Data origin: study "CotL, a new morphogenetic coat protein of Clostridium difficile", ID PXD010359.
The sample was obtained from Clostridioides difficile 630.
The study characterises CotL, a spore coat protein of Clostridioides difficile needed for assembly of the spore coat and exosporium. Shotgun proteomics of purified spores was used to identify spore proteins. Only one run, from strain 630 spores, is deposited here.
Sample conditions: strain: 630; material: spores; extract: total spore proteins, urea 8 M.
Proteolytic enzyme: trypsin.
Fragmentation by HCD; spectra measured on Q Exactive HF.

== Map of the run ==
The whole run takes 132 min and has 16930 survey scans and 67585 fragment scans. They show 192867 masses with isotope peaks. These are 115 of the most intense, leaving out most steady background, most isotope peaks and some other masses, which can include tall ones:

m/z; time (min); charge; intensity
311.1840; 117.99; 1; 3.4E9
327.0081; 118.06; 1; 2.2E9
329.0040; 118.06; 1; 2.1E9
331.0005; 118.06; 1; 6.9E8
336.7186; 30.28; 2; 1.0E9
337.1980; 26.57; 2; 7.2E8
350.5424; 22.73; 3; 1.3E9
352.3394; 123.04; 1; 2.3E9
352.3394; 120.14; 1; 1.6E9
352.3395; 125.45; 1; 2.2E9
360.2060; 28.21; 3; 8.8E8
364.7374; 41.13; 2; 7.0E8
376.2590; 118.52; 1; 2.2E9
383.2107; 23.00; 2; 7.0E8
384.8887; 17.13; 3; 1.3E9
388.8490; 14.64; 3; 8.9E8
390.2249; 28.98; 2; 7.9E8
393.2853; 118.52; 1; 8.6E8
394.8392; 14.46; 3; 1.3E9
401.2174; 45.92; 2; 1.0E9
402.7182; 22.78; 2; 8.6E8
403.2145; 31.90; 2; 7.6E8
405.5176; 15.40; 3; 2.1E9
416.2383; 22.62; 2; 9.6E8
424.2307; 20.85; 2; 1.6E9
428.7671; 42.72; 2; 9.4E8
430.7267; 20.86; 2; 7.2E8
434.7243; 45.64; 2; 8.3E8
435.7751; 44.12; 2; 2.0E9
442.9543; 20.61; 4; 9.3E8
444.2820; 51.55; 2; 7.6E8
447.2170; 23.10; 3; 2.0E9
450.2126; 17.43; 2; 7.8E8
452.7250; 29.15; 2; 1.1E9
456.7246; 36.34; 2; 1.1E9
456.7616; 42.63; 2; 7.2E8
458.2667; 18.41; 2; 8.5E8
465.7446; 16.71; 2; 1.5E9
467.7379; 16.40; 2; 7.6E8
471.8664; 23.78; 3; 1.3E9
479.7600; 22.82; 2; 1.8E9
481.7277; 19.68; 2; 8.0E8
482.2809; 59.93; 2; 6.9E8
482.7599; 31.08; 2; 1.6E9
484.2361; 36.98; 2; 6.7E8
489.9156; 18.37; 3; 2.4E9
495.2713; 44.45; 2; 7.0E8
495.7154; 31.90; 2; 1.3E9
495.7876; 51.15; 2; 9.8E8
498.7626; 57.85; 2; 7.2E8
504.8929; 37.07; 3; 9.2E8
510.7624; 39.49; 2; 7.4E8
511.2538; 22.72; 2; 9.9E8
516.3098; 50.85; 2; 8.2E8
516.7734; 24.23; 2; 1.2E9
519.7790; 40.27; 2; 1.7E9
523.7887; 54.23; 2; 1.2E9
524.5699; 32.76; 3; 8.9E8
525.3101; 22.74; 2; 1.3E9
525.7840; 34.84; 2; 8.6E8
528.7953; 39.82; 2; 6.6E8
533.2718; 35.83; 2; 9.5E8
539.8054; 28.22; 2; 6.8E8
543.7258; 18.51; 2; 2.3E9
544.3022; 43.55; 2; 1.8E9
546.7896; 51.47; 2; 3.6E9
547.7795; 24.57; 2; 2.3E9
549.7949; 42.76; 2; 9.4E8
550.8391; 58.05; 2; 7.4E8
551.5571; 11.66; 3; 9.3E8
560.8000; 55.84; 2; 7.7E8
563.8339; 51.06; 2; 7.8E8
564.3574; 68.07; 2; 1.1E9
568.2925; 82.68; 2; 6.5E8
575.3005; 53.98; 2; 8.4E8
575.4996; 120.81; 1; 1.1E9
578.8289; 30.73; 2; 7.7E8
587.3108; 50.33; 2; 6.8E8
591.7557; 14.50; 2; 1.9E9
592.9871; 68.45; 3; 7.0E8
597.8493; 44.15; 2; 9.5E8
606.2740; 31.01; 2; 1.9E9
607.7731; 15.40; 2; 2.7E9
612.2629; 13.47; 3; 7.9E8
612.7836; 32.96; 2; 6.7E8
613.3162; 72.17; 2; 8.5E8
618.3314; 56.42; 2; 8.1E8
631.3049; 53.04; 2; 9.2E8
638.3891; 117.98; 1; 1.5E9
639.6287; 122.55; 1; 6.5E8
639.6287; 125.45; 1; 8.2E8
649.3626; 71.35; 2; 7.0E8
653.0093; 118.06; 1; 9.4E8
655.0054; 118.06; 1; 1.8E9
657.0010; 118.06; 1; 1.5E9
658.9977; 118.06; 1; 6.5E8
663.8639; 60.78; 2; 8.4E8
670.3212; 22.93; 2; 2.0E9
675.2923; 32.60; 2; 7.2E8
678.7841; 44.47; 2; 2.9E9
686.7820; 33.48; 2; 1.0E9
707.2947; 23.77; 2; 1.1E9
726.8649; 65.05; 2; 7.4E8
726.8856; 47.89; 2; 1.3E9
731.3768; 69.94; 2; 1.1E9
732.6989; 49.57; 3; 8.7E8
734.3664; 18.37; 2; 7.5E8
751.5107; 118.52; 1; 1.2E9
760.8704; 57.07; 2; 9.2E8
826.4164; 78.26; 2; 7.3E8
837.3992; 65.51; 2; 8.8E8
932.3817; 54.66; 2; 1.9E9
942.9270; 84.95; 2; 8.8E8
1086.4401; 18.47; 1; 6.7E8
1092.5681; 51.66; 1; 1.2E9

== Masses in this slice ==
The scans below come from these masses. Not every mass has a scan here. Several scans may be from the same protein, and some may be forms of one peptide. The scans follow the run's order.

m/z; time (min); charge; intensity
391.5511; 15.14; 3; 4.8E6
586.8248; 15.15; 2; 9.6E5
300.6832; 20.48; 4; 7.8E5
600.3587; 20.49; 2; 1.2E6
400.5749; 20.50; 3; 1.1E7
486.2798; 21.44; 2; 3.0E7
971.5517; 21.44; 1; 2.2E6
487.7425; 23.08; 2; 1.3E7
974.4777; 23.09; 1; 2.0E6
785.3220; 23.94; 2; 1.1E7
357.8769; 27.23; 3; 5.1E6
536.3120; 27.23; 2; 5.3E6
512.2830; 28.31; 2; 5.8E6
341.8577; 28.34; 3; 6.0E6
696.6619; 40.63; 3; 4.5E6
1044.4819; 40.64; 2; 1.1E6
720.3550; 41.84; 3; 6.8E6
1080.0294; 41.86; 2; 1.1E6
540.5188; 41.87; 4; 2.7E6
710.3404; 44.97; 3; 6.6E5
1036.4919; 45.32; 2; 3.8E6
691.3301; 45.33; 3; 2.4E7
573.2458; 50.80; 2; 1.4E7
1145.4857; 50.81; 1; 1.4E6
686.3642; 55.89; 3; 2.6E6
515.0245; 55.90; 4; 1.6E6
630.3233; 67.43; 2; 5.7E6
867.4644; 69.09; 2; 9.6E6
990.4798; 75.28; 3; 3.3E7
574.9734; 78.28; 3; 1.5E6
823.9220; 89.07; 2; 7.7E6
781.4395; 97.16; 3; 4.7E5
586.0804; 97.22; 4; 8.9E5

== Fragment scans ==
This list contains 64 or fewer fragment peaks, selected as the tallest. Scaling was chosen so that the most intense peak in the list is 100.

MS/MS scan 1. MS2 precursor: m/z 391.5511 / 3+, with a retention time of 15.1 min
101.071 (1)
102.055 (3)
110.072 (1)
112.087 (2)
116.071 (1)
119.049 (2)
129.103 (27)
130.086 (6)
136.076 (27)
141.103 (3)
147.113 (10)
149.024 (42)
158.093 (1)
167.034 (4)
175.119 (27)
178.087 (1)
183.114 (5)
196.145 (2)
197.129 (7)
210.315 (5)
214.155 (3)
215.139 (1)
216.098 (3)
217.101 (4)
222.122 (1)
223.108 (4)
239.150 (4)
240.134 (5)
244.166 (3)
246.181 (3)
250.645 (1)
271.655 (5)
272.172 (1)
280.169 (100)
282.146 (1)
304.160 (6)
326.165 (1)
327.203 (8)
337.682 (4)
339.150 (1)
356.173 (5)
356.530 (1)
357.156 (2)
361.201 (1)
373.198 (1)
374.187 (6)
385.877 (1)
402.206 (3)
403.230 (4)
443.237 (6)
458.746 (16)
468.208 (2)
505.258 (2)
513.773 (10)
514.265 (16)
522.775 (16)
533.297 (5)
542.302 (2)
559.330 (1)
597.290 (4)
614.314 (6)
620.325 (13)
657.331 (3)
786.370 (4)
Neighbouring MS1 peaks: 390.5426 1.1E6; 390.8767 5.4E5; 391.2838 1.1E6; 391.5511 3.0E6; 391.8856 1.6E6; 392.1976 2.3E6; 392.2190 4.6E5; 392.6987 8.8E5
Fragment annotation:
175.119 → y_1 +R
304.160 → y_2 +E
559.330 → y_4 +VR
280.169 → y_4++
337.682 → y_5++ +D
402.206 → y_6++ +E
458.746 → y_7++ +L
522.775 → y_8++ +Q
614.314 → b_5
158.093 → y_1-NH3
443.237 → y_3-NH3
222.122 → y_3-NH3++
542.302 → y_4-NH3
271.655 → y_4-NH3++
657.331 → y_5-NH3
786.370 → y_6-NH3
513.773 → y_8-H2O++
514.265 → y_8-NH3++
239.150 → b_2-H2O
240.134 → b_2-NH3
597.290 → b_5-NH3
385.877 → p-NH3+++
101.071 → Imm-Q
102.055 → Imm-E
112.087 → Imm-R-NH3
Peptide call: KQLEDVRER
Match confidence: 0.99

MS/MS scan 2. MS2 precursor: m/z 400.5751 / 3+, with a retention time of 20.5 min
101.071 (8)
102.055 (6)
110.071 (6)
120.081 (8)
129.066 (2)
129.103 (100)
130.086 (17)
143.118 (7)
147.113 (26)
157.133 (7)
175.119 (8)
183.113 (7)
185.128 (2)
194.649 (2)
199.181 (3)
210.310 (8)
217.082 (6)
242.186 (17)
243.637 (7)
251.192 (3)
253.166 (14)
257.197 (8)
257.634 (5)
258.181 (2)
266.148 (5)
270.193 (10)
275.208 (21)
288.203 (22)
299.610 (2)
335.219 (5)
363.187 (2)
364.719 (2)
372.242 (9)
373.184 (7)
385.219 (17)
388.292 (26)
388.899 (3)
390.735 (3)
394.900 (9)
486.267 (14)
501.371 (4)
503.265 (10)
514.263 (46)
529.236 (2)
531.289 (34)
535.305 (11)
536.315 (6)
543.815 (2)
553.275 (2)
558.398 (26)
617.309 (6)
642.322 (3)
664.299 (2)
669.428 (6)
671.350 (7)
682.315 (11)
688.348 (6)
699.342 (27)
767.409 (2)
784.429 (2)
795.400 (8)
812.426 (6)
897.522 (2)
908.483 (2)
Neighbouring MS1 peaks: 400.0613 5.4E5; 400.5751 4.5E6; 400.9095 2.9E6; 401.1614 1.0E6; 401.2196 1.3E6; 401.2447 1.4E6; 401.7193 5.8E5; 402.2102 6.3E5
Fragment annotation:
147.113 → y_1 +K
275.208 → y_2 +K
388.292 → y_3 +L
194.649 → y_3++
501.371 → y_4 +L
251.192 → y_4++
558.398 → y_5 +G
543.815 → y_9++
270.193 → b_2 +IR
385.219 → b_3 +D
514.263 → b_4 +E
257.634 → b_4++
642.322 → b_5 +Q
699.342 → b_6 +G
812.426 → b_7 +L
129.103 → y_1-H2O
130.086 → y_1-NH3
257.197 → y_2-H2O
258.181 → y_2-NH3
669.428 → y_6-NH3
335.219 → y_6-NH3++
535.305 → y_9-NH3++
253.166 → b_2-NH3
682.315 → b_6-NH3
795.400 → b_7-NH3
908.483 → b_8-NH3
486.267 → a_4
671.350 → a_6
784.429 → a_7
394.900 → p-NH3+++
242.186 → int. LK
529.236 → int. RDEQ
101.071 → Imm-Q
102.055 → Imm-E
Peptide call: IRDEQGLLKK
Match confidence: 0.99

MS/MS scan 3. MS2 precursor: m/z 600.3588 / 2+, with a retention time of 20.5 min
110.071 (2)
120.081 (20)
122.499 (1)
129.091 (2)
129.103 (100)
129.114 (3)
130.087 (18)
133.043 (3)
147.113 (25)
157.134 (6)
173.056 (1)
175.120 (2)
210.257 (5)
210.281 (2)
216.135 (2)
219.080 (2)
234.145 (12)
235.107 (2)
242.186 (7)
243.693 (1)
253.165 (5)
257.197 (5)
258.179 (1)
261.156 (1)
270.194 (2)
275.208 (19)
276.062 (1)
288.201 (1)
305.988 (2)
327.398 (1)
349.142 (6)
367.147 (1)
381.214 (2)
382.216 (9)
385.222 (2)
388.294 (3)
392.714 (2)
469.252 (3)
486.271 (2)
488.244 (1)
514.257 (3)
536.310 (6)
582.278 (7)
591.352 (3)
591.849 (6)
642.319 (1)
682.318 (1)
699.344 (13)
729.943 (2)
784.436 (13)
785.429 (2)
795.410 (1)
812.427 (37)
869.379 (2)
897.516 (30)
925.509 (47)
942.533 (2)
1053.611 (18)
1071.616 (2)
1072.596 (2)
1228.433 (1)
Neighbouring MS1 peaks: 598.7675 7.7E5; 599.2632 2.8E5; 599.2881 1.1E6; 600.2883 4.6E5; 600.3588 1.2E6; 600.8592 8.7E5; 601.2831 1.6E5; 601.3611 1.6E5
The same neutral mass as scan 2, at another charge and at about the same time. Shared peaks include scan 2's b_3, b_4, b_5, b_6, b_7, y_1, y_2 and y_3.
Fragment annotation:
147.113 → y_1 +K
275.208 → y_2 +K
388.294 → y_3 +L
270.194 → b_2 +IR
385.222 → b_3 +D
514.257 → b_4 +E
642.319 → b_5 +Q
699.344 → b_6 +G
812.427 → b_7 +L
925.509 → b_8 +L
1053.611 → b_9 +K
129.103 → y_1-H2O
130.087 → y_1-NH3
257.197 → y_2-H2O
258.179 → y_2-NH3
253.165 → b_2-NH3
682.318 → b_6-NH3
795.410 → b_7-NH3
486.271 → a_4
784.436 → a_7
897.516 → a_8
591.352 → p-H2O++
591.849 → p-NH3++
242.186 → int. LK
129.114 → Imm-R
Peptide call: IRDEQGLLKK
Match confidence: 0.99

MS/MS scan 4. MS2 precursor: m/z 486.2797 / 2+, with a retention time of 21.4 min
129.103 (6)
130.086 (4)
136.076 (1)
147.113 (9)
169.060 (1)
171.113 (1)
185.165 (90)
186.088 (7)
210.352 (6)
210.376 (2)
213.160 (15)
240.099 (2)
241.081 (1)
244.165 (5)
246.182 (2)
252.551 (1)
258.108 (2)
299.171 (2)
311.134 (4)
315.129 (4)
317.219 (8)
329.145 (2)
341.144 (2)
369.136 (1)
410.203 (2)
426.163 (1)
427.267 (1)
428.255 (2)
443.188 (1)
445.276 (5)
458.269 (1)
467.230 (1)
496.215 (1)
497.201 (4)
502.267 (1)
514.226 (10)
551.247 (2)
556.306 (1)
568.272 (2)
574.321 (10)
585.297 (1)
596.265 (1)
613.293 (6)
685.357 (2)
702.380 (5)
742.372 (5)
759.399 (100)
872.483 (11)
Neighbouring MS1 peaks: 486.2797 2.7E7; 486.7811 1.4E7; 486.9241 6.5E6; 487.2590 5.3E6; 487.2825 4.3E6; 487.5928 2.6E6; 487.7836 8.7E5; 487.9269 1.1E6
Fragment annotation:
147.113 → y_1 +K
246.182 → y_2 +V
317.219 → y_3 +A
445.276 → y_4 +Q
574.321 → y_5 +E
702.380 → y_6 +Q
759.399 → y_7 +G
872.483 → y_8 +I
213.160 → b_2 +VI
129.103 → y_1-H2O
130.086 → y_1-NH3
427.267 → y_4-H2O
428.255 → y_4-NH3
556.306 → y_5-H2O
685.357 → y_6-NH3
742.372 → y_7-NH3
185.165 → a_2
171.113 → int. IG
186.088 → int. GQ
240.099 → int. QE-H2O
258.108 → int. QE
299.171 → int. IGQ
311.134 → int. EQA-H2O
315.129 → int. GQE
329.145 → int. EQA
443.188 → int. GQEQ
Peptide call: VIGQEQAVK
Match confidence: 0.99

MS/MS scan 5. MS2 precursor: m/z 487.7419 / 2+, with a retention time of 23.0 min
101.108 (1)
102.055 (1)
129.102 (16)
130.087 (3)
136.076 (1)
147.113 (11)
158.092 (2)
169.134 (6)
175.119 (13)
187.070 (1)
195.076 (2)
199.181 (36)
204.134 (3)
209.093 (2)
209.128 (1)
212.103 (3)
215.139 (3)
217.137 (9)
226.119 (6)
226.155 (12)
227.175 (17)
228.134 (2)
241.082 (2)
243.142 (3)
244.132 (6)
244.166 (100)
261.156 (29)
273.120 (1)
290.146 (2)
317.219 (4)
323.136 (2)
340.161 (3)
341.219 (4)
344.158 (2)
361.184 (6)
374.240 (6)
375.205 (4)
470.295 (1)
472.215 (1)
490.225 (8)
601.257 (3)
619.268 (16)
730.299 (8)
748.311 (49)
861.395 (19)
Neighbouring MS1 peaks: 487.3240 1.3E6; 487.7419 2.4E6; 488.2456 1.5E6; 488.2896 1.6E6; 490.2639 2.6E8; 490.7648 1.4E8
Fragment annotation:
175.119 → y_1 +R
290.146 → y_2 +D
361.184 → y_3 +A
490.225 → y_4 +E
619.268 → y_5 +E
748.311 → y_6 +E
861.395 → y_7 +L
227.175 → b_2 +IL
158.092 → y_1-NH3
273.120 → y_2-NH3
344.158 → y_3-NH3
472.215 → y_4-H2O
601.257 → y_5-H2O
730.299 → y_6-H2O
199.181 → a_2
187.070 → int. AD
102.055 → Imm-E
Peptide call: ILEEEADR
Match confidence: 0.99

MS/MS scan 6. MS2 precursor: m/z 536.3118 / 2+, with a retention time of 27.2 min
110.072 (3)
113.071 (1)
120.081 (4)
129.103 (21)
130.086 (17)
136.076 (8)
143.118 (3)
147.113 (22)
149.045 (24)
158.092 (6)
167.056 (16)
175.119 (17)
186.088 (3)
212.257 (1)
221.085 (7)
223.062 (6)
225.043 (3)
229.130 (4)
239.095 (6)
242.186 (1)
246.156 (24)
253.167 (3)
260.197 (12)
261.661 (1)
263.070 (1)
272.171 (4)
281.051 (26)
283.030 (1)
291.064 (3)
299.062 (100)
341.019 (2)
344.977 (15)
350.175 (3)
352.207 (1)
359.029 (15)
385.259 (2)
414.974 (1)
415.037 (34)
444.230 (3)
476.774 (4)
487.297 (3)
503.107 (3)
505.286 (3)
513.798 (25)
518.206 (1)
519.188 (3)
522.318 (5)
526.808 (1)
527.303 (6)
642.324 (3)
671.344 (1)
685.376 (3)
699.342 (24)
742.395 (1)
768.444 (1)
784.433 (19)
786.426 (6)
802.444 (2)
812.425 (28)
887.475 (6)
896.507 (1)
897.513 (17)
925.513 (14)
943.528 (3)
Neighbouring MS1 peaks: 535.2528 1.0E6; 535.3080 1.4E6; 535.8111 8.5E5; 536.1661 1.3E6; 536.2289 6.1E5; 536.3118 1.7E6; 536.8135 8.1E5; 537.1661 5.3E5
Against scan 3, the neutral mass is about 128.09 Da lighter. The peaks in common include scan 3's b_5, b_6, b_7, b_8 and y_1. Moved by the same mass: that scan's y_3 to 260.197 (y_2 here).
Fragment annotation:
147.113 → y_1 +K
260.197 → y_2 +L
642.324 → b_5
699.342 → b_6 +G
350.175 → b_6++
812.425 → b_7 +L
925.513 → b_8 +L
129.103 → y_1-H2O
130.086 → y_1-NH3
242.186 → y_2-H2O
253.167 → b_2-NH3
671.344 → a_6
784.433 → a_7
897.513 → a_8
527.303 → p-H2O++
Peptide call: IRDEQGLLK
Match confidence: 0.85

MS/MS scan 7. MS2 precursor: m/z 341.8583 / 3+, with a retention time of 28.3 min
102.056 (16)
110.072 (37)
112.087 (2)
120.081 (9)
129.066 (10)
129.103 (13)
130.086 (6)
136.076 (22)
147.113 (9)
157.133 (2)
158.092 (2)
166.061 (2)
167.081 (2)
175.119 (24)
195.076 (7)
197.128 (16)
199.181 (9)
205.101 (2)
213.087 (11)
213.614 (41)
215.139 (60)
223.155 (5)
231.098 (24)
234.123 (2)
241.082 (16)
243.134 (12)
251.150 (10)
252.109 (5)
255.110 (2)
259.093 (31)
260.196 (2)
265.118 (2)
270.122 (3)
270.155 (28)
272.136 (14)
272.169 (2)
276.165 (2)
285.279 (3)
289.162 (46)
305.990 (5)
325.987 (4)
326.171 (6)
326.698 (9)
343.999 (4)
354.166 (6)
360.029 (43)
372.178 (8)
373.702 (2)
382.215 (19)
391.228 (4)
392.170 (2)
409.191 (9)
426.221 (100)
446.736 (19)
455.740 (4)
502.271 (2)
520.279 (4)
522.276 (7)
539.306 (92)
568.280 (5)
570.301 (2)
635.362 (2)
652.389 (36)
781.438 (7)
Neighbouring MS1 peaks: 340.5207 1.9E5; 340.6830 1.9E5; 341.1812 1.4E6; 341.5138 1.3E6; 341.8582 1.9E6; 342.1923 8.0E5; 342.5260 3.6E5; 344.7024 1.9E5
Fragment annotation:
175.119 → y_1 +R
289.162 → y_2 +N
426.221 → y_3 +H
213.614 → y_3++
539.306 → y_4 +L
270.155 → y_4++
652.389 → y_5 +I
326.698 → y_5++
781.438 → y_6 +E
455.740 → y_7++ +E
243.134 → b_2 +LE
372.178 → b_3 +E
158.092 → y_1-NH3
272.136 → y_2-NH3
409.191 → y_3-NH3
205.101 → y_3-NH3++
522.276 → y_4-NH3
635.362 → y_5-NH3
382.215 → y_6-H2O++
446.736 → y_7-H2O++
354.166 → b_3-H2O
215.139 → a_2
223.155 → int. LH-CO
231.098 → int. EE-CO
241.082 → int. EE-H2O
251.150 → int. LH
252.109 → int. HN
259.093 → int. EE
102.056 → Imm-E
110.072 → Imm-H
112.087 → Imm-R-NH3
Peptide call: LEEILHNR
Match confidence: 0.99

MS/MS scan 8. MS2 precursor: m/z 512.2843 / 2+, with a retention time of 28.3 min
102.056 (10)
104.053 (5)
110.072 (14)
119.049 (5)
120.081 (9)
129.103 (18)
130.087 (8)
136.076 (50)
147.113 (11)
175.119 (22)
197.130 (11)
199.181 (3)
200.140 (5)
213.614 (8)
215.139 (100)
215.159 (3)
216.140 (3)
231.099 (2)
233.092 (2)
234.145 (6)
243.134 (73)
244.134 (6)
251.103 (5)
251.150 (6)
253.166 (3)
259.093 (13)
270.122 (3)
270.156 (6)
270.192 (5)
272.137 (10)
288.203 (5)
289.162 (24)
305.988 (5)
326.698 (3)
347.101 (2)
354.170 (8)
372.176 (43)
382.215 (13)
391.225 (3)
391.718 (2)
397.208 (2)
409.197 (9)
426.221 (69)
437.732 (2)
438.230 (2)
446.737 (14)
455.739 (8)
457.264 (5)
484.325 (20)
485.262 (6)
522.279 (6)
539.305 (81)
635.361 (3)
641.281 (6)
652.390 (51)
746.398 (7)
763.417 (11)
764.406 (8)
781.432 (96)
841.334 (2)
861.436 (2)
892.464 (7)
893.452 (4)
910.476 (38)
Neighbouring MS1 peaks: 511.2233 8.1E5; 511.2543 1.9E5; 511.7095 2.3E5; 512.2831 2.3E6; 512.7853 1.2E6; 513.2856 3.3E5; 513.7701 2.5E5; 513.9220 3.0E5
Same neutral mass as scan 7, at another charge and at about the same time. Recurring here: that scan's y_2, y_3, y_4, y_4++, y_5, y_5++, y_6 and y_7++.
Fragment annotation:
175.119 → y_1 +R
289.162 → y_2 +N
426.221 → y_3 +H
539.305 → y_4 +L
270.156 → y_4++
652.390 → y_5 +I
326.698 → y_5++
781.432 → y_6 +E
910.476 → y_7 +E
455.739 → y_7++
243.134 → b_2 +LE
372.176 → b_3 +E
485.262 → b_4 +I
272.137 → y_2-NH3
409.197 → y_3-NH3
522.279 → y_4-NH3
635.361 → y_5-NH3
763.417 → y_6-H2O
764.406 → y_6-NH3
382.215 → y_6-H2O++
892.464 → y_7-H2O
893.452 → y_7-NH3
446.737 → y_7-H2O++
354.170 → b_3-H2O
215.139 → a_2
457.264 → a_4
231.099 → int. EE-CO
251.150 → int. LH
259.093 → int. EE
102.056 → Imm-E
110.072 → Imm-H
Peptide call: LEEILHNR
Match confidence: 0.99

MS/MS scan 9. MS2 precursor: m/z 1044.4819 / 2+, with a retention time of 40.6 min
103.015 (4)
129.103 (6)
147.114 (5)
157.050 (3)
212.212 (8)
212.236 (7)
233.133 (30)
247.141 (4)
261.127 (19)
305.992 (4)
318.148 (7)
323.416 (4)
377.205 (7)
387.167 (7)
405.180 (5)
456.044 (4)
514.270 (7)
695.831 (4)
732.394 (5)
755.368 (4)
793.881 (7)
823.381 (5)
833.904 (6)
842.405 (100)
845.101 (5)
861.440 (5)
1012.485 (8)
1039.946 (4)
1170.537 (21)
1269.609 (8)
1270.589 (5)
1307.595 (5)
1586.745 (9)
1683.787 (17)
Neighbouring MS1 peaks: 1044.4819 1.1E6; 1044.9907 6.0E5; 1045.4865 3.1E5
Fragment annotation:
147.114 → y_1 +K
377.205 → y_3 +TE
732.394 → y_7
861.440 → y_8 +E
1170.537 → y_11 +GHD
1269.609 → y_12 +V
1586.745 → y_15 +PGY
793.881 → y_15++
1683.787 → y_16 +P
842.405 → y_16++
261.127 → b_2 +M[Oxidation]I
318.148 → b_3 +G
405.180 → b_4 +S
129.103 → y_1-H2O
833.904 → y_16-NH3++
387.167 → b_4-H2O
233.133 → a_2
1012.485 → p-CH4SO++
514.270 → int. PPGYV
Peptide call: M[Oxidation]IGSPPGYVGHDEGGQLTEK
Match confidence: 0.90

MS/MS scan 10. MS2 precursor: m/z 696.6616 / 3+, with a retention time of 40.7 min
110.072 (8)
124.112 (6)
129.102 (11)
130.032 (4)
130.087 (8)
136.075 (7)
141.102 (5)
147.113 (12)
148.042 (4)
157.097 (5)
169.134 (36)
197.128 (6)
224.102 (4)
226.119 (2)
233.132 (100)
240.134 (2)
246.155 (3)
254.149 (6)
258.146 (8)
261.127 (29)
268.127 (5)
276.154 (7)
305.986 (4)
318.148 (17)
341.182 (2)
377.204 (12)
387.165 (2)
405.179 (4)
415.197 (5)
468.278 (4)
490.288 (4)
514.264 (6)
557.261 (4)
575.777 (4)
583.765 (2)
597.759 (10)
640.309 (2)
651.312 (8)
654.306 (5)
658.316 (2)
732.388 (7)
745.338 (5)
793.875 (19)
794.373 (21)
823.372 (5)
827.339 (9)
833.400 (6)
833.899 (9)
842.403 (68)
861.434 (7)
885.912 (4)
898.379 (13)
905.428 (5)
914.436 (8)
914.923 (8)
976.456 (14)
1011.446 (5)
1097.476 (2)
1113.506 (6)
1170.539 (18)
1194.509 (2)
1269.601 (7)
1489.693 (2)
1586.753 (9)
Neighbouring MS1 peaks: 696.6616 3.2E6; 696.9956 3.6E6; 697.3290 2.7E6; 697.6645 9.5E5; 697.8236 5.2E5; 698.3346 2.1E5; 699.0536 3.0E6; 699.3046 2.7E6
The same neutral mass as scan 9, at another charge and at about the same time. Shared peaks include scan 9's y_3, y_7, y_8, y_11, y_12, y_15, y_15++ and y_16++.
Fragment annotation:
147.113 → y_1 +K
276.154 → y_2 +E
377.204 → y_3 +T
490.288 → y_4 +L
732.388 → y_7 +GGQ
861.434 → y_8 +E
976.456 → y_9 +D
1113.506 → y_10 +H
557.261 → y_10++
1170.539 → y_11 +G
1269.601 → y_12 +V
1489.693 → y_14 +GY
1586.753 → y_15 +P
793.875 → y_15++
842.403 → y_16++ +P
885.912 → y_17++ +S
914.436 → y_18++ +G
261.127 → b_2 +M[Oxidation]I
318.148 → b_3 +G
405.179 → b_4 +S
129.102 → y_1-H2O
130.087 → y_1-NH3
258.146 → y_2-H2O
833.400 → y_16-H2O++
905.428 → y_18-H2O++
197.128 → b_2-CH4SO
254.149 → b_3-CH4SO
341.182 → b_4-CH4SO
387.165 → b_4-H2O
233.132 → a_2
157.097 → int. VG
415.197 → int. PPGY
514.264 → int. PPGYV
110.072 → Imm-H
136.075 → Imm-Y
794.373 → y_15++ isotope
833.899 → y_16-H2O++ isotope
Peptide call: M[Oxidation]IGSPPGYVGHDEGGQLTEK
Match confidence: 0.99

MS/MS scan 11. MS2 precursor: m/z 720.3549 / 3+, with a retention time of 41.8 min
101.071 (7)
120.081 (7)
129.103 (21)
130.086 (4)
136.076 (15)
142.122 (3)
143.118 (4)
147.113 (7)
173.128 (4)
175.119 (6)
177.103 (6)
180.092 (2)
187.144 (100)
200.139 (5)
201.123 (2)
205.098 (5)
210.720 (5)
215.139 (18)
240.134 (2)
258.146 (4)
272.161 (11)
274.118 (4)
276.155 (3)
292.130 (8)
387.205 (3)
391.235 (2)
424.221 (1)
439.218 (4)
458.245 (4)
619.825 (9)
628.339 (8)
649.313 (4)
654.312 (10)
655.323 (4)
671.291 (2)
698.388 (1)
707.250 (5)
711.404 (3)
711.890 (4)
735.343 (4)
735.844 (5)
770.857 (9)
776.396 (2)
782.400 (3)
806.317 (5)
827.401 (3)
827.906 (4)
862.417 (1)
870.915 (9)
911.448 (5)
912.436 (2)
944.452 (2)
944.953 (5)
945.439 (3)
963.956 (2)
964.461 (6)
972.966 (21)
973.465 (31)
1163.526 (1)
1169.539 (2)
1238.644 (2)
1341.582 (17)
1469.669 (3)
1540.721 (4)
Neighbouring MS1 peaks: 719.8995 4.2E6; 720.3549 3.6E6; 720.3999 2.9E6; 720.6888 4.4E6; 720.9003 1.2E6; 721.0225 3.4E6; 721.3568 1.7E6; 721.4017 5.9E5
Fragment annotation:
147.113 → y_1 +K
276.155 → y_2 +E
439.218 → y_3 +Y
654.312 → y_5 +SQ
782.400 → y_6 +K
911.448 → y_7 +E
1169.539 → y_9 +EE
1341.582 → y_11 +GD
671.291 → y_11++
1469.669 → y_12 +K
735.343 → y_12++
1540.721 → y_13 +A
770.857 → y_13++
827.401 → y_14++ +I
870.915 → y_15++ +S
944.452 → y_16++ +F
972.966 → y_17++ +G
215.139 → b_2 +TL
272.161 → b_3 +G
129.103 → y_1-H2O
130.086 → y_1-NH3
258.146 → y_2-H2O
862.417 → y_15-NH3++
963.956 → y_17-H2O++
964.461 → y_17-NH3++
187.144 → a_2
173.128 → int. SI-CO
177.103 → int. GF-CO
200.139 → int. AK
201.123 → int. SI
205.098 → int. GF
292.130 → int. QY
101.071 → Imm-Q
120.081 → Imm-F
136.076 → Imm-Y
735.844 → y_12++ isotope
827.906 → y_14++ isotope
973.465 → y_17++ isotope
Peptide call: TLGFSIAKGDEEEKSQYEK
Match confidence: 0.99

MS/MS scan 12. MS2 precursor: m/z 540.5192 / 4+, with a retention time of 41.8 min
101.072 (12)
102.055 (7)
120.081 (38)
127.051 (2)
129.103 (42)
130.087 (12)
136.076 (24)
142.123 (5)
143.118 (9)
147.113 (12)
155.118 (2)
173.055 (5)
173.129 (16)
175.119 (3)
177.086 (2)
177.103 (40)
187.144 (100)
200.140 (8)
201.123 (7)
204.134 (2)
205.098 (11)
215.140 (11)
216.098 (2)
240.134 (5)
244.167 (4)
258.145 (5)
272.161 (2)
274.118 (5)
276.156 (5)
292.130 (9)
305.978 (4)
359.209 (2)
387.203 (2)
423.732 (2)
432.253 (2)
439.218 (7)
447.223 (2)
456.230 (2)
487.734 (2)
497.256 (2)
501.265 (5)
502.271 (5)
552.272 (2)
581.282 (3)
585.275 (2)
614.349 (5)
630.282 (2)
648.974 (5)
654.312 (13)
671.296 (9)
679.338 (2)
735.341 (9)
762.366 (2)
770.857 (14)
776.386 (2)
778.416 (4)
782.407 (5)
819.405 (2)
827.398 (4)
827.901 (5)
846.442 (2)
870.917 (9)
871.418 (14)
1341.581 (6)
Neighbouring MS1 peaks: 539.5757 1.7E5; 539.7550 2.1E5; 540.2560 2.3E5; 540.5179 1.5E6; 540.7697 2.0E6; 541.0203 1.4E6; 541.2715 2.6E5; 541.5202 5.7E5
The same neutral mass as scan 11, at another charge and at about the same time. Recurring here: scan 11's y_5, y_6, y_11, y_11++, y_12++, y_13++, y_14++ and y_15++.
Fragment annotation:
147.113 → y_1 +K
276.156 → y_2 +E
439.218 → y_3 +Y
654.312 → y_5 +SQ
782.407 → y_6 +K
456.230 → y_7++ +E
585.275 → y_9++ +EE
1341.581 → y_11 +GD
671.296 → y_11++
735.341 → y_12++ +K
770.857 → y_13++ +A
827.398 → y_14++ +I
870.917 → y_15++ +S
648.974 → y_17+++ +GF
215.140 → b_2 +TL
272.161 → b_3 +G
129.103 → y_1-H2O
130.087 → y_1-NH3
258.145 → y_2-H2O
447.223 → y_7-H2O++
187.144 → a_2
244.167 → a_3
173.055 → int. GD
173.129 → int. SI-CO
177.103 → int. GF-CO
200.140 → int. AK
201.123 → int. SI
205.098 → int. GF
216.098 → int. SQ
292.130 → int. QY
101.072 → Imm-Q
102.055 → Imm-E
120.081 → Imm-F
136.076 → Imm-Y
827.901 → y_14++ isotope
871.418 → y_15++ isotope
Peptide call: TLGFSIAKGDEEEKSQYEK
Match confidence: 0.99

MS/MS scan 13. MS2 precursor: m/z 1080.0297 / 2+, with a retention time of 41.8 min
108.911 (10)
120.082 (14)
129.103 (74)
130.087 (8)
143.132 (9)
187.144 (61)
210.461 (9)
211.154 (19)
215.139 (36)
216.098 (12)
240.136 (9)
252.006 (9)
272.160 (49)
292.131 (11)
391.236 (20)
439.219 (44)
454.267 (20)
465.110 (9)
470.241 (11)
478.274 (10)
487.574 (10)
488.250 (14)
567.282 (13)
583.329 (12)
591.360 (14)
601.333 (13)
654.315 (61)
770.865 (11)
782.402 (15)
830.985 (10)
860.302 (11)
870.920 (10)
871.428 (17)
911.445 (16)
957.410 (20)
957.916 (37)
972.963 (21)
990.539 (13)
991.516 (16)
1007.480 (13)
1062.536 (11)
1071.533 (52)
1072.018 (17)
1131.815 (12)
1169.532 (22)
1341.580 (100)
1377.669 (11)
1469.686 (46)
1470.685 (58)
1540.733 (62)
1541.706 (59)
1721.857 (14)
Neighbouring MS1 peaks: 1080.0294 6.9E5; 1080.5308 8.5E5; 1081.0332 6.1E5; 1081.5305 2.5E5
The same neutral mass as scan 11, at another charge and at about the same time. Recurring here: scan 11's y_7, y_9, y_11, y_12, y_13, y_13++, y_15++ and y_17++.
Fragment annotation:
439.219 → y_3 +YEK
567.282 → y_4 +Q
654.315 → y_5 +S
782.402 → y_6 +K
911.445 → y_7 +E
1169.532 → y_9 +EE
1341.580 → y_11 +GD
1469.686 → y_12 +K
1540.733 → y_13 +A
770.865 → y_13++
870.920 → y_15++ +SI
972.963 → y_17++ +GF
215.139 → b_2 +TL
272.160 → b_3 +G
990.539 → b_10
1377.669 → b_13 +EEE
129.103 → y_1-H2O
130.087 → y_1-NH3
488.250 → b_5-H2O
601.333 → b_6-H2O
187.144 → a_2
1071.533 → p-NH3++
216.098 → int. SQ
292.131 → int. QY
120.082 → Imm-F
871.428 → y_15++ isotope
1470.685 → y_12 isotope
Peptide call: TLGFSIAKGDEEEKSQYEK
Match confidence: 0.99

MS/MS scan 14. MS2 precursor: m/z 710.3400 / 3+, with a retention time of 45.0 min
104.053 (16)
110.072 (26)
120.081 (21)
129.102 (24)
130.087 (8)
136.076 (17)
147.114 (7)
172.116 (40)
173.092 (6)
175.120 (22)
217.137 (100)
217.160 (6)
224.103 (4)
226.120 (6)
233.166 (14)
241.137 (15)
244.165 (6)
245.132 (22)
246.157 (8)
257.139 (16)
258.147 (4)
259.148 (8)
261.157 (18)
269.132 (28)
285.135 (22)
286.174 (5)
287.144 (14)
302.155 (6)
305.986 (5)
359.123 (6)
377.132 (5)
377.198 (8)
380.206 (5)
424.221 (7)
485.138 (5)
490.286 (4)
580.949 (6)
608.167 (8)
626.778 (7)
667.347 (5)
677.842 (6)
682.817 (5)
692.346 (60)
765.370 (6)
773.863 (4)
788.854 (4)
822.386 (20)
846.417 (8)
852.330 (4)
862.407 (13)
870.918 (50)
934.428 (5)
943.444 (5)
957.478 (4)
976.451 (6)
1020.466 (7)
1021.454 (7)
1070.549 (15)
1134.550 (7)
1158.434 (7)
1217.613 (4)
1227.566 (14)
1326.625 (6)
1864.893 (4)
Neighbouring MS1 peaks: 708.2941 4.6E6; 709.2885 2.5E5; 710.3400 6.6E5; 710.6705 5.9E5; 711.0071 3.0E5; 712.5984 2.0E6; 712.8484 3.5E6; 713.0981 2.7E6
Relative to scan 10, this peptide measures about 41.04 Da heavier. The peaks in common include scan 10's y_1, y_3, y_4 and y_9. Moved by the same mass: that scan's b_2 to 302.155 (b_3 here).
Fragment annotation:
147.114 → y_1 +K
377.198 → y_3 +TE
490.286 → y_4 +L
976.451 → y_9
1227.566 → y_11 +GH[Carbamidomethyl]
1326.625 → y_12 +V
773.863 → y_14++ +GY
822.386 → y_15++ +P
870.918 → y_16++ +P
245.132 → b_2 +MI
302.155 → b_3 +G
129.102 → y_1-H2O
130.087 → y_1-NH3
258.147 → y_2-H2O
862.407 → y_16-NH3++
934.428 → y_18-NH3++
217.137 → a_2
359.123 → int. DEGG
104.053 → Imm-M
110.072 → Imm-H
136.076 → Imm-Y
Peptide call: MIGSPPGYVGH[Carbamidomethyl]DEGGQLTEK
Match confidence: 0.70

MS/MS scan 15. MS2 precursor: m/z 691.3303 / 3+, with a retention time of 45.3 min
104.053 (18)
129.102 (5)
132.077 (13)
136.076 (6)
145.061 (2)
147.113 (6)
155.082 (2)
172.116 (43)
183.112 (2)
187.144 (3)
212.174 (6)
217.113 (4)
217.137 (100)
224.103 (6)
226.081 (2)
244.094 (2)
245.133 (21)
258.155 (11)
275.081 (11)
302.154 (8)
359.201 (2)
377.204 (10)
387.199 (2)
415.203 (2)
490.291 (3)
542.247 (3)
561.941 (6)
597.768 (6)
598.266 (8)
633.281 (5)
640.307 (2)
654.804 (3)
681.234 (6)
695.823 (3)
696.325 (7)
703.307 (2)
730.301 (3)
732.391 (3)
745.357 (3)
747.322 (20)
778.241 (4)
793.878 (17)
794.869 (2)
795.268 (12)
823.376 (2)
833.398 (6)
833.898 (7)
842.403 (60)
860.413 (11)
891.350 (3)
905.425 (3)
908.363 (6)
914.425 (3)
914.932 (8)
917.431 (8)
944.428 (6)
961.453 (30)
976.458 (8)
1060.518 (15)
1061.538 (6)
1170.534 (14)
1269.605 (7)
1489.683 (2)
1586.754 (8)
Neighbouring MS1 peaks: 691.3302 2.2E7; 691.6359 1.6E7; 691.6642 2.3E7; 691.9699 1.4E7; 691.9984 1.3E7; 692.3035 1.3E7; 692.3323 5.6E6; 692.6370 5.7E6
Against scan 9, the neutral mass is about 15.98 Da lighter. Recurring here: that scan's y_1, y_3, y_7, y_11, y_12, y_15, y_15++ and y_16++.
Fragment annotation:
147.113 → y_1 +K
377.204 → y_3 +TE
490.291 → y_4 +L
732.391 → y_7 +GGQ
976.458 → y_9 +DE
1170.534 → y_11 +GH
1269.605 → y_12 +V
1489.683 → y_14 +GY
745.357 → y_14++
1586.754 → y_15 +P
793.878 → y_15++
842.403 → y_16++ +P
914.425 → y_18++ +GS
245.133 → b_2 +MI
302.154 → b_3 +G
640.307 → b_7
129.102 → y_1-H2O
833.398 → y_16-H2O++
833.898 → y_16-NH3++
905.425 → y_18-H2O++
217.137 → a_2
145.061 → int. GS
155.082 → int. PG
226.081 → int. EGG-H2O
244.094 → int. EGG
104.053 → Imm-M
136.076 → Imm-Y
Peptide call: MIGSPPGYVGHDEGGQLTEK
Match confidence: 0.99

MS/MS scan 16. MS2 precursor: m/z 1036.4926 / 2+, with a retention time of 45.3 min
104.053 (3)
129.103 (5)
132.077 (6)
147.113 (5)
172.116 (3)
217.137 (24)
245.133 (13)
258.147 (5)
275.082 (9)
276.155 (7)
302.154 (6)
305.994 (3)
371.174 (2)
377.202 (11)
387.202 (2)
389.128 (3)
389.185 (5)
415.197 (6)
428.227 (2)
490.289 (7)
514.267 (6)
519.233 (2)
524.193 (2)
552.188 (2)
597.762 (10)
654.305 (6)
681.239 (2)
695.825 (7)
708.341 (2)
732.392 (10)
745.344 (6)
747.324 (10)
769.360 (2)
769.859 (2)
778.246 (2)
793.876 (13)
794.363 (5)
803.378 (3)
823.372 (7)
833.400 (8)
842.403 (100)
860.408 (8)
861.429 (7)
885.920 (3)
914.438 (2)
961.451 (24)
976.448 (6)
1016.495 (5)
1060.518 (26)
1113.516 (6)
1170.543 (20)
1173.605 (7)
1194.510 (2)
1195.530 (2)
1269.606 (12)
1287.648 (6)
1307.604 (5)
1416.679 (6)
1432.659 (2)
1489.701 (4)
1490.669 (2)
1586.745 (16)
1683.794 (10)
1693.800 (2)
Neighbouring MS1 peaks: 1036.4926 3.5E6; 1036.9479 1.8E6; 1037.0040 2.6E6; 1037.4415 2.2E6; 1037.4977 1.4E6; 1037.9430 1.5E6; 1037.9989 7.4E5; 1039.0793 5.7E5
Same neutral mass as scan 15, at another charge and at about the same time. The peaks in common include scan 15's y_11, y_12, y_14, y_14++, y_15, y_15++, y_16++ and y_18++.
Fragment annotation:
147.113 → y_1 +K
276.155 → y_2 +E
377.202 → y_3 +T
490.289 → y_4 +L
732.392 → y_7 +GGQ
861.429 → y_8 +E
976.448 → y_9 +D
1113.516 → y_10 +H
1170.543 → y_11 +G
1269.606 → y_12 +V
1432.659 → y_13 +Y
1489.701 → y_14 +G
745.344 → y_14++
1586.745 → y_15 +P
793.876 → y_15++
1683.794 → y_16 +P
842.403 → y_16++
885.920 → y_17++ +S
914.438 → y_18++ +G
245.133 → b_2 +MI
302.154 → b_3 +G
389.185 → b_4 +S
803.378 → b_8
129.103 → y_1-H2O
258.147 → y_2-H2O
833.400 → y_16-H2O++
371.174 → b_4-H2O
217.137 → a_2
415.197 → int. PPGY
514.267 → int. PPGYV
104.053 → Imm-M
Peptide call: MIGSPPGYVGHDEGGQLTEK
Match confidence: 0.99

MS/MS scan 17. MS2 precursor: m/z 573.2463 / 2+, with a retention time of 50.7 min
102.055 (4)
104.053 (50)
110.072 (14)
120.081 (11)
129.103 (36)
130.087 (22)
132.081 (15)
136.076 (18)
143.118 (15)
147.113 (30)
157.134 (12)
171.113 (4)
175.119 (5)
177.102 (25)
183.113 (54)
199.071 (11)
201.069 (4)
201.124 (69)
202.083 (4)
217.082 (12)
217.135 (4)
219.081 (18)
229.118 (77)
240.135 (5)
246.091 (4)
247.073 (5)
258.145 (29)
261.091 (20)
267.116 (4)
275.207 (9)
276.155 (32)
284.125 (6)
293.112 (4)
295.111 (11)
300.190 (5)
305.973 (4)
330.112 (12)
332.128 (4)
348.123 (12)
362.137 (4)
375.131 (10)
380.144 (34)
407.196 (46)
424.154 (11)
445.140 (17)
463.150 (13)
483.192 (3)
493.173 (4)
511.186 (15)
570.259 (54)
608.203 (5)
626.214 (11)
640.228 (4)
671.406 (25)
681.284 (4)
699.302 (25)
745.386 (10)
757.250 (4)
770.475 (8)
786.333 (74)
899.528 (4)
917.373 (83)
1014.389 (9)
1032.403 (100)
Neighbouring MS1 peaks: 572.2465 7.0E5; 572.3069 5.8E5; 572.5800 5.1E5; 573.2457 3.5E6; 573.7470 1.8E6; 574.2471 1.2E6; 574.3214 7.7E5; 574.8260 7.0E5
Fragment annotation:
147.113 → y_1 +K
276.155 → y_2 +E
407.196 → y_3 +M
570.259 → y_4 +Y
699.302 → y_5 +E
786.333 → y_6 +S
917.373 → y_7 +M
1032.403 → y_8 +D
229.118 → b_2 +ID
129.103 → y_1-H2O
130.087 → y_1-NH3
258.145 → y_2-H2O
1014.389 → y_8-H2O
201.124 → a_2
199.071 → int. SE-H2O
201.069 → int. MS-H2O
217.082 → int. SE
219.081 → int. MS
247.073 → int. DM
261.091 → int. ME
267.116 → int. YM-CO
293.112 → int. EY
295.111 → int. YM
330.112 → int. MSE-H2O
348.123 → int. MSE
362.137 → int. SEY-H2O
380.144 → int. SEY
424.154 → int. EYM
463.150 → int. DMSE
511.186 → int. MSEY
102.055 → Imm-E
104.053 → Imm-M
136.076 → Imm-Y
Peptide call: IDMSEYMEK
Match confidence: 0.99

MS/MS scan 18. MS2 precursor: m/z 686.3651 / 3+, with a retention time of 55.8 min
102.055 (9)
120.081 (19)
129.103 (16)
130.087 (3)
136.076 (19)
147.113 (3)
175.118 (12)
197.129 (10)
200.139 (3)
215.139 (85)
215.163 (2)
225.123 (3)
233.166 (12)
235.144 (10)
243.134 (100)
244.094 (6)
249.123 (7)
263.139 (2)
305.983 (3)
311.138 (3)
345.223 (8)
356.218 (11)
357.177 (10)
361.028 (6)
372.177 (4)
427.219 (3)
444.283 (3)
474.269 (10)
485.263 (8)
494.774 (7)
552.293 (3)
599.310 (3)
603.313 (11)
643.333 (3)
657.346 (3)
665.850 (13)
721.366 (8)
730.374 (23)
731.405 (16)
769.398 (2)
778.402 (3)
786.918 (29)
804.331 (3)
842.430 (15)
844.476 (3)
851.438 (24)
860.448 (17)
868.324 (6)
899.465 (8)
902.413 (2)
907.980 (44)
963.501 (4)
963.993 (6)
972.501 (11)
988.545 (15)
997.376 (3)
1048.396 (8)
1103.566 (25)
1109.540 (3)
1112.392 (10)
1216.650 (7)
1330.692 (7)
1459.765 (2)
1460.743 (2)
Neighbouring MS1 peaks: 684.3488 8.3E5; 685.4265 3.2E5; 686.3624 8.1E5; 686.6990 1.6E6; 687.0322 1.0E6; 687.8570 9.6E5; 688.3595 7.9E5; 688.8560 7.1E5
Fragment annotation:
175.118 → y_1 +R
345.223 → y_3 +AV
474.269 → y_4 +E
603.313 → y_5 +E
731.405 → y_6 +K
860.448 → y_7 +E
988.545 → y_8 +K
494.774 → y_8++
1103.566 → y_9 +D
552.293 → y_9++
1216.650 → y_10 +I
1330.692 → y_11 +N
665.850 → y_11++
1459.765 → y_12 +E
730.374 → y_12++
786.918 → y_13++ +I
851.438 → y_14++ +E
907.980 → y_15++ +L
972.501 → y_16++ +E
243.134 → b_2 +LE
356.218 → b_3 +L
485.263 → b_4 +E
842.430 → y_7-H2O
657.346 → y_11-NH3++
721.366 → y_12-H2O++
778.402 → y_13-NH3++
899.465 → y_15-NH3++
963.501 → y_16-H2O++
963.993 → y_16-NH3++
225.123 → b_2-H2O
215.139 → a_2
244.094 → int. EN
357.177 → int. IEN
372.177 → int. ELE
102.055 → Imm-E
Peptide call: LELEIENIDKEKEEAVR
Match confidence: 0.99

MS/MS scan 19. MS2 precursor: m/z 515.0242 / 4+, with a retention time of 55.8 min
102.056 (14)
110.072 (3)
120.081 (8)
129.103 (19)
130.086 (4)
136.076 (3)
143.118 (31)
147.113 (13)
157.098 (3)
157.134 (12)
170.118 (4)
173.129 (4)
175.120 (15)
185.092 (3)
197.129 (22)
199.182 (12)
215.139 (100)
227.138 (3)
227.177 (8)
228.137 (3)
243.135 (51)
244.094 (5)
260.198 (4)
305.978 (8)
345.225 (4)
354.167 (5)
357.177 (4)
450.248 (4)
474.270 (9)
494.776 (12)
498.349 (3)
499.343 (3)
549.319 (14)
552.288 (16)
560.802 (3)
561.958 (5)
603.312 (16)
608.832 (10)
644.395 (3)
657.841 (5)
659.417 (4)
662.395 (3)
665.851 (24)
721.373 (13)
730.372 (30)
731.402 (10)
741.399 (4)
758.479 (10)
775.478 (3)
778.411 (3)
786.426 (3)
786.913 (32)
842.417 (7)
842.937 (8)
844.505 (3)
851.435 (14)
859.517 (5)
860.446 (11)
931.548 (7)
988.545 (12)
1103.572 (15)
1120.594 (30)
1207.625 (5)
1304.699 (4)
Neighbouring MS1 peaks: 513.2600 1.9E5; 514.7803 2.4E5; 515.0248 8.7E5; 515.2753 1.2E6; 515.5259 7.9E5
The same neutral mass as scan 18, in a different charge state and at about the same time. The peaks in common include scan 18's y_8, y_8++, y_9, y_9++, y_11++, y_12++, y_13++ and y_14++.
Fragment annotation:
175.120 → y_1 +R
345.225 → y_3 +AV
474.270 → y_4 +E
603.312 → y_5 +E
731.402 → y_6 +K
860.446 → y_7 +E
988.545 → y_8 +K
494.776 → y_8++
1103.572 → y_9 +D
552.288 → y_9++
608.832 → y_10++ +I
665.851 → y_11++ +N
730.372 → y_12++ +E
786.913 → y_13++ +I
851.435 → y_14++ +E
243.135 → b_2 +LE
721.373 → y_12-H2O++
778.411 → y_13-NH3++
215.139 → a_2
228.137 → int. NI
244.094 → int. EN
357.177 → int. IEN
102.056 → Imm-E
Peptide call: LELEIENIDKEKEEAVR
Match confidence: 0.99

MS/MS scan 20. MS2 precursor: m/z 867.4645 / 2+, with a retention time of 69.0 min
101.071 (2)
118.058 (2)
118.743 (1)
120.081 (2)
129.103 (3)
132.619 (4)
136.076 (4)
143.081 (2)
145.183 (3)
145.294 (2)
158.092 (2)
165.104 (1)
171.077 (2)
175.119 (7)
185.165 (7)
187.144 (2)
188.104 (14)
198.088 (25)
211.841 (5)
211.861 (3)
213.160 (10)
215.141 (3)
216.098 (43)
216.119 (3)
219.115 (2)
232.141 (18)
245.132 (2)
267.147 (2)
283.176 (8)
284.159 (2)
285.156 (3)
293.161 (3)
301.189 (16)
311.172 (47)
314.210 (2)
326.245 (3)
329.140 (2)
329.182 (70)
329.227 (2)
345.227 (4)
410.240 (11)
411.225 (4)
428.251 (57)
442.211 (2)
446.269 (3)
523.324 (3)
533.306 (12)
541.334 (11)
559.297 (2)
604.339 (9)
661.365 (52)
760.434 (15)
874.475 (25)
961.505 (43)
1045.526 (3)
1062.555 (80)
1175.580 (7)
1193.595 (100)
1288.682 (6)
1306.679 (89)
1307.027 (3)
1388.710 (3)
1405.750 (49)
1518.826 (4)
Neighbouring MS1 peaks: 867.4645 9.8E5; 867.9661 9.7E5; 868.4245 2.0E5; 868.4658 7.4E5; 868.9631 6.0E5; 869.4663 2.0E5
Fragment annotation:
175.119 → y_1 +R
232.141 → y_2 +G
345.227 → y_3 +I
446.269 → y_4 +T
533.306 → y_5 +S
604.339 → y_6 +A
661.365 → y_7 +G
760.434 → y_8 +V
874.475 → y_9 +N
961.505 → y_10 +S
1062.555 → y_11 +T
1193.595 → y_12 +M
1306.679 → y_13 +I
1405.750 → y_14 +V
1518.826 → y_15 +I
216.098 → b_2 +NT
329.182 → b_3 +I
428.251 → b_4 +V
541.334 → b_5 +I
158.092 → y_1-NH3
1045.526 → y_11-NH3
1175.580 → y_12-H2O
1388.710 → y_14-NH3
198.088 → b_2-H2O
311.172 → b_3-H2O
410.240 → b_4-H2O
411.225 → b_4-NH3
523.324 → b_5-H2O
188.104 → a_2
301.189 → a_3
185.165 → int. IV-CO
187.144 → int. TI-CO
213.160 → int. IV
215.141 → int. TI
245.132 → int. IM
314.210 → int. TIV
326.245 → int. IVI
Peptide call: NTIVIMTSNVGASTIGR
Match confidence: 0.99

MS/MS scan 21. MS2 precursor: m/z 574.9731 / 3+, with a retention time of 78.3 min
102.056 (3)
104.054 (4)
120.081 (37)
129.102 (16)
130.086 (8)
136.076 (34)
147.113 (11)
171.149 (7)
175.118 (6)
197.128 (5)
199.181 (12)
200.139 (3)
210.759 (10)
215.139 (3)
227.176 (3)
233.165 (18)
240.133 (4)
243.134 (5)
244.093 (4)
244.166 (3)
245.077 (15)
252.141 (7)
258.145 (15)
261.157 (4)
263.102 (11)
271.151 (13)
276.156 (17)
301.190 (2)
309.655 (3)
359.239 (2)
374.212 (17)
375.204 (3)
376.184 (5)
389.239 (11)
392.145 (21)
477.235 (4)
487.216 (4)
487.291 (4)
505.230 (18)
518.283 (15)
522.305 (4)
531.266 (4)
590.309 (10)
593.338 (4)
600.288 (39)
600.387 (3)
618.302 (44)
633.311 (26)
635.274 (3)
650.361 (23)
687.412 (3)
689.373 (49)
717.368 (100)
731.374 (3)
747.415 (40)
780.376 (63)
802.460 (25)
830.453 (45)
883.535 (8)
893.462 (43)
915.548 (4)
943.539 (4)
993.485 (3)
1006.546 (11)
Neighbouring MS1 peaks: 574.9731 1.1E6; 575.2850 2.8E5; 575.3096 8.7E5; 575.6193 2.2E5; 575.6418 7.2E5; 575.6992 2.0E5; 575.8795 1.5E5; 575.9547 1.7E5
Fragment annotation:
147.113 → y_1 +K
276.156 → y_2 +E
389.239 → y_3 +I
518.283 → y_4 +E
633.311 → y_5 +D
780.376 → y_6 +F
893.462 → y_7 +L
1006.546 → y_8 +I
271.151 → b_2 +RN
531.266 → b_4 +PY
618.302 → b_5 +S
309.655 → b_5++
717.368 → b_6 +V
830.453 → b_7 +I
943.539 → b_8 +L
129.102 → y_1-H2O
130.086 → y_1-NH3
258.145 → y_2-H2O
600.288 → b_5-H2O
590.309 → a_5
689.373 → a_6
802.460 → a_7
915.548 → a_8
199.181 → int. IL-CO
215.139 → int. EI-CO
227.176 → int. IL
243.134 → int. EI
245.077 → int. DE
263.102 → int. FD
376.184 → int. LFD
392.145 → int. FDE
505.230 → int. LFDE
102.056 → Imm-E
120.081 → Imm-F
136.076 → Imm-Y
Peptide call: RNPYSVILFDEIEK
Match confidence: 0.99
Likely co-fragmented peptide: FINENIDMPGAYLAR (3+, m/z 575.29): y_1 175.118, b_2 261.157, y_3 359.239, b_3 375.204, y_4 522.305, y_5 593.338, y_6 650.361, b_6 731.374, y_7 747.415, y_9 993.485

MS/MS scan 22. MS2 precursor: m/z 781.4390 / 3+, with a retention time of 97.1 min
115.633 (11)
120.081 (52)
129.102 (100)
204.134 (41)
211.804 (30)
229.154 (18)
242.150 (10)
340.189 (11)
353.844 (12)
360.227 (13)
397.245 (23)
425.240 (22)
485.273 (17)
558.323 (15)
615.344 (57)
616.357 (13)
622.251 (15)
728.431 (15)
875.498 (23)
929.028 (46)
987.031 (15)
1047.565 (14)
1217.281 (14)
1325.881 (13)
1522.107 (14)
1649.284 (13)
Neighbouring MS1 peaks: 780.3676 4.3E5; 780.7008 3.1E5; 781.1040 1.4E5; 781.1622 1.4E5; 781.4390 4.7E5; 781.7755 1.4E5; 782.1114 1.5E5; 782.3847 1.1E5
Fragment annotation:
204.134 → y_2 +GK
360.227 → y_4 +GV
558.323 → y_6 +PT
615.344 → y_7 +G
728.431 → y_8 +L
875.498 → y_9 +F
929.028 → y_18++
242.150 → b_3 +AGL
485.273 → b_5 +KD
129.102 → y_1-H2O
120.081 → Imm-F
Peptide call: AGLKDPNRPIGSFLFLGPTGVGK isolated at M+1
Match confidence: 0.90

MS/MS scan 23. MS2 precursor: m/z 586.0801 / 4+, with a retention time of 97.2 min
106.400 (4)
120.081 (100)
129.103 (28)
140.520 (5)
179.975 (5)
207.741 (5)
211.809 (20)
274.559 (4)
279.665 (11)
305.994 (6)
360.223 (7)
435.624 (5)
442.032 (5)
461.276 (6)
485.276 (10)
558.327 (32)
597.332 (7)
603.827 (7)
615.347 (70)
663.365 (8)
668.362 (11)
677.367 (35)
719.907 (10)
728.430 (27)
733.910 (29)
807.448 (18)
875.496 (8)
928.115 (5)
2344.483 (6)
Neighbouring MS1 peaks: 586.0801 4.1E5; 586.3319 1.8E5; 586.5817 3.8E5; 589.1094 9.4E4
Fragment annotation:
360.223 → y_4
461.276 → y_5 +T
558.327 → y_6 +P
279.665 → y_6++
615.347 → y_7 +G
728.430 → y_8 +L
875.496 → y_9 +F
485.276 → b_5
603.827 → b_12++
677.367 → b_13++ +F
733.910 → b_14++ +L
807.448 → b_15++ +F
129.103 → y_1-H2O
597.332 → y_7-H2O
668.362 → b_13-H2O++
120.081 → Imm-F
Peptide call: AGLKDPNRPIGSFLFLGPTGVGK
Match confidence: 0.90

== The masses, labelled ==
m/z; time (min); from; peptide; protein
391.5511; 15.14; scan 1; KQLEDVRER; clpC
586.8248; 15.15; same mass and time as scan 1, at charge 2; KQLEDVRER; clpC
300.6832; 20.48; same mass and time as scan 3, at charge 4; IRDEQGLLKK; clpC
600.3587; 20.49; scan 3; IRDEQGLLKK; clpC
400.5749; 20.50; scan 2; IRDEQGLLKK; clpC
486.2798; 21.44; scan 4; VIGQEQAVK; clpC
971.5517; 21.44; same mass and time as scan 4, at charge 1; VIGQEQAVK; clpC
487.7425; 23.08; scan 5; ILEEEADR; clpC
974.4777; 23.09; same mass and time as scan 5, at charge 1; ILEEEADR; clpC
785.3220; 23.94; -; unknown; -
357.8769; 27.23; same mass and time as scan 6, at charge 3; IRDEQGLLK; clpC
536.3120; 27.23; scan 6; IRDEQGLLK; clpC
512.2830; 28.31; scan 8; LEEILHNR; clpC
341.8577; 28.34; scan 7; LEEILHNR; clpC
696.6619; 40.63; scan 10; M[Oxidation]IGSPPGYVGHDEGGQLTEK; clpC
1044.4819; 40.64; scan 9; M[Oxidation]IGSPPGYVGHDEGGQLTEK; clpC
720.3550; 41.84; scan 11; TLGFSIAKGDEEEKSQYEK; clpC
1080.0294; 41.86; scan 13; TLGFSIAKGDEEEKSQYEK; clpC
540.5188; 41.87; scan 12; TLGFSIAKGDEEEKSQYEK; clpC
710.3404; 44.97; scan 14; MIGSPPGYVGH[Carbamidomethyl]DEGGQLTEK (uncertain); clpC, if the peptide is right
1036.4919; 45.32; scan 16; MIGSPPGYVGHDEGGQLTEK; clpC
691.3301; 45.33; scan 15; MIGSPPGYVGHDEGGQLTEK; clpC
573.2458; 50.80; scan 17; IDMSEYMEK; clpC
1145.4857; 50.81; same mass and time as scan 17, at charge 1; IDMSEYMEK; clpC
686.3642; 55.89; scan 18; LELEIENIDKEKEEAVR; clpC
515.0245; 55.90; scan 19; LELEIENIDKEKEEAVR; clpC
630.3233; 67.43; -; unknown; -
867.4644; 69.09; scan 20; NTIVIMTSNVGASTIGR; clpC
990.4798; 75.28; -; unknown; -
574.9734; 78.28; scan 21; RNPYSVILFDEIEK; clpC
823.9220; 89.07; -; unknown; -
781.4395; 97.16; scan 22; AGLKDPNRPIGSFLFLGPTGVGK isolated at M+1; clpC
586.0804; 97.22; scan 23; AGLKDPNRPIGSFLFLGPTGVGK; clpC

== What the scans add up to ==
- Scans 1, 2, 3, 4, 5, 6, 7, 8, 9, 10, 11, 12, 13, 15, 16, 17, 18, 19, 20, 21, 22 and 23: 13 peptides of Class III stress response-related ATPase, AAA+ superfamily (clpC, Q18CA9). These scans cover residues 422-438, 448-465, 496-503, 507-523, 534-556, 577-585, 591-610, 613-626, 656-672 and 675-693 of its 815 residues. Scan 14 may belong here too.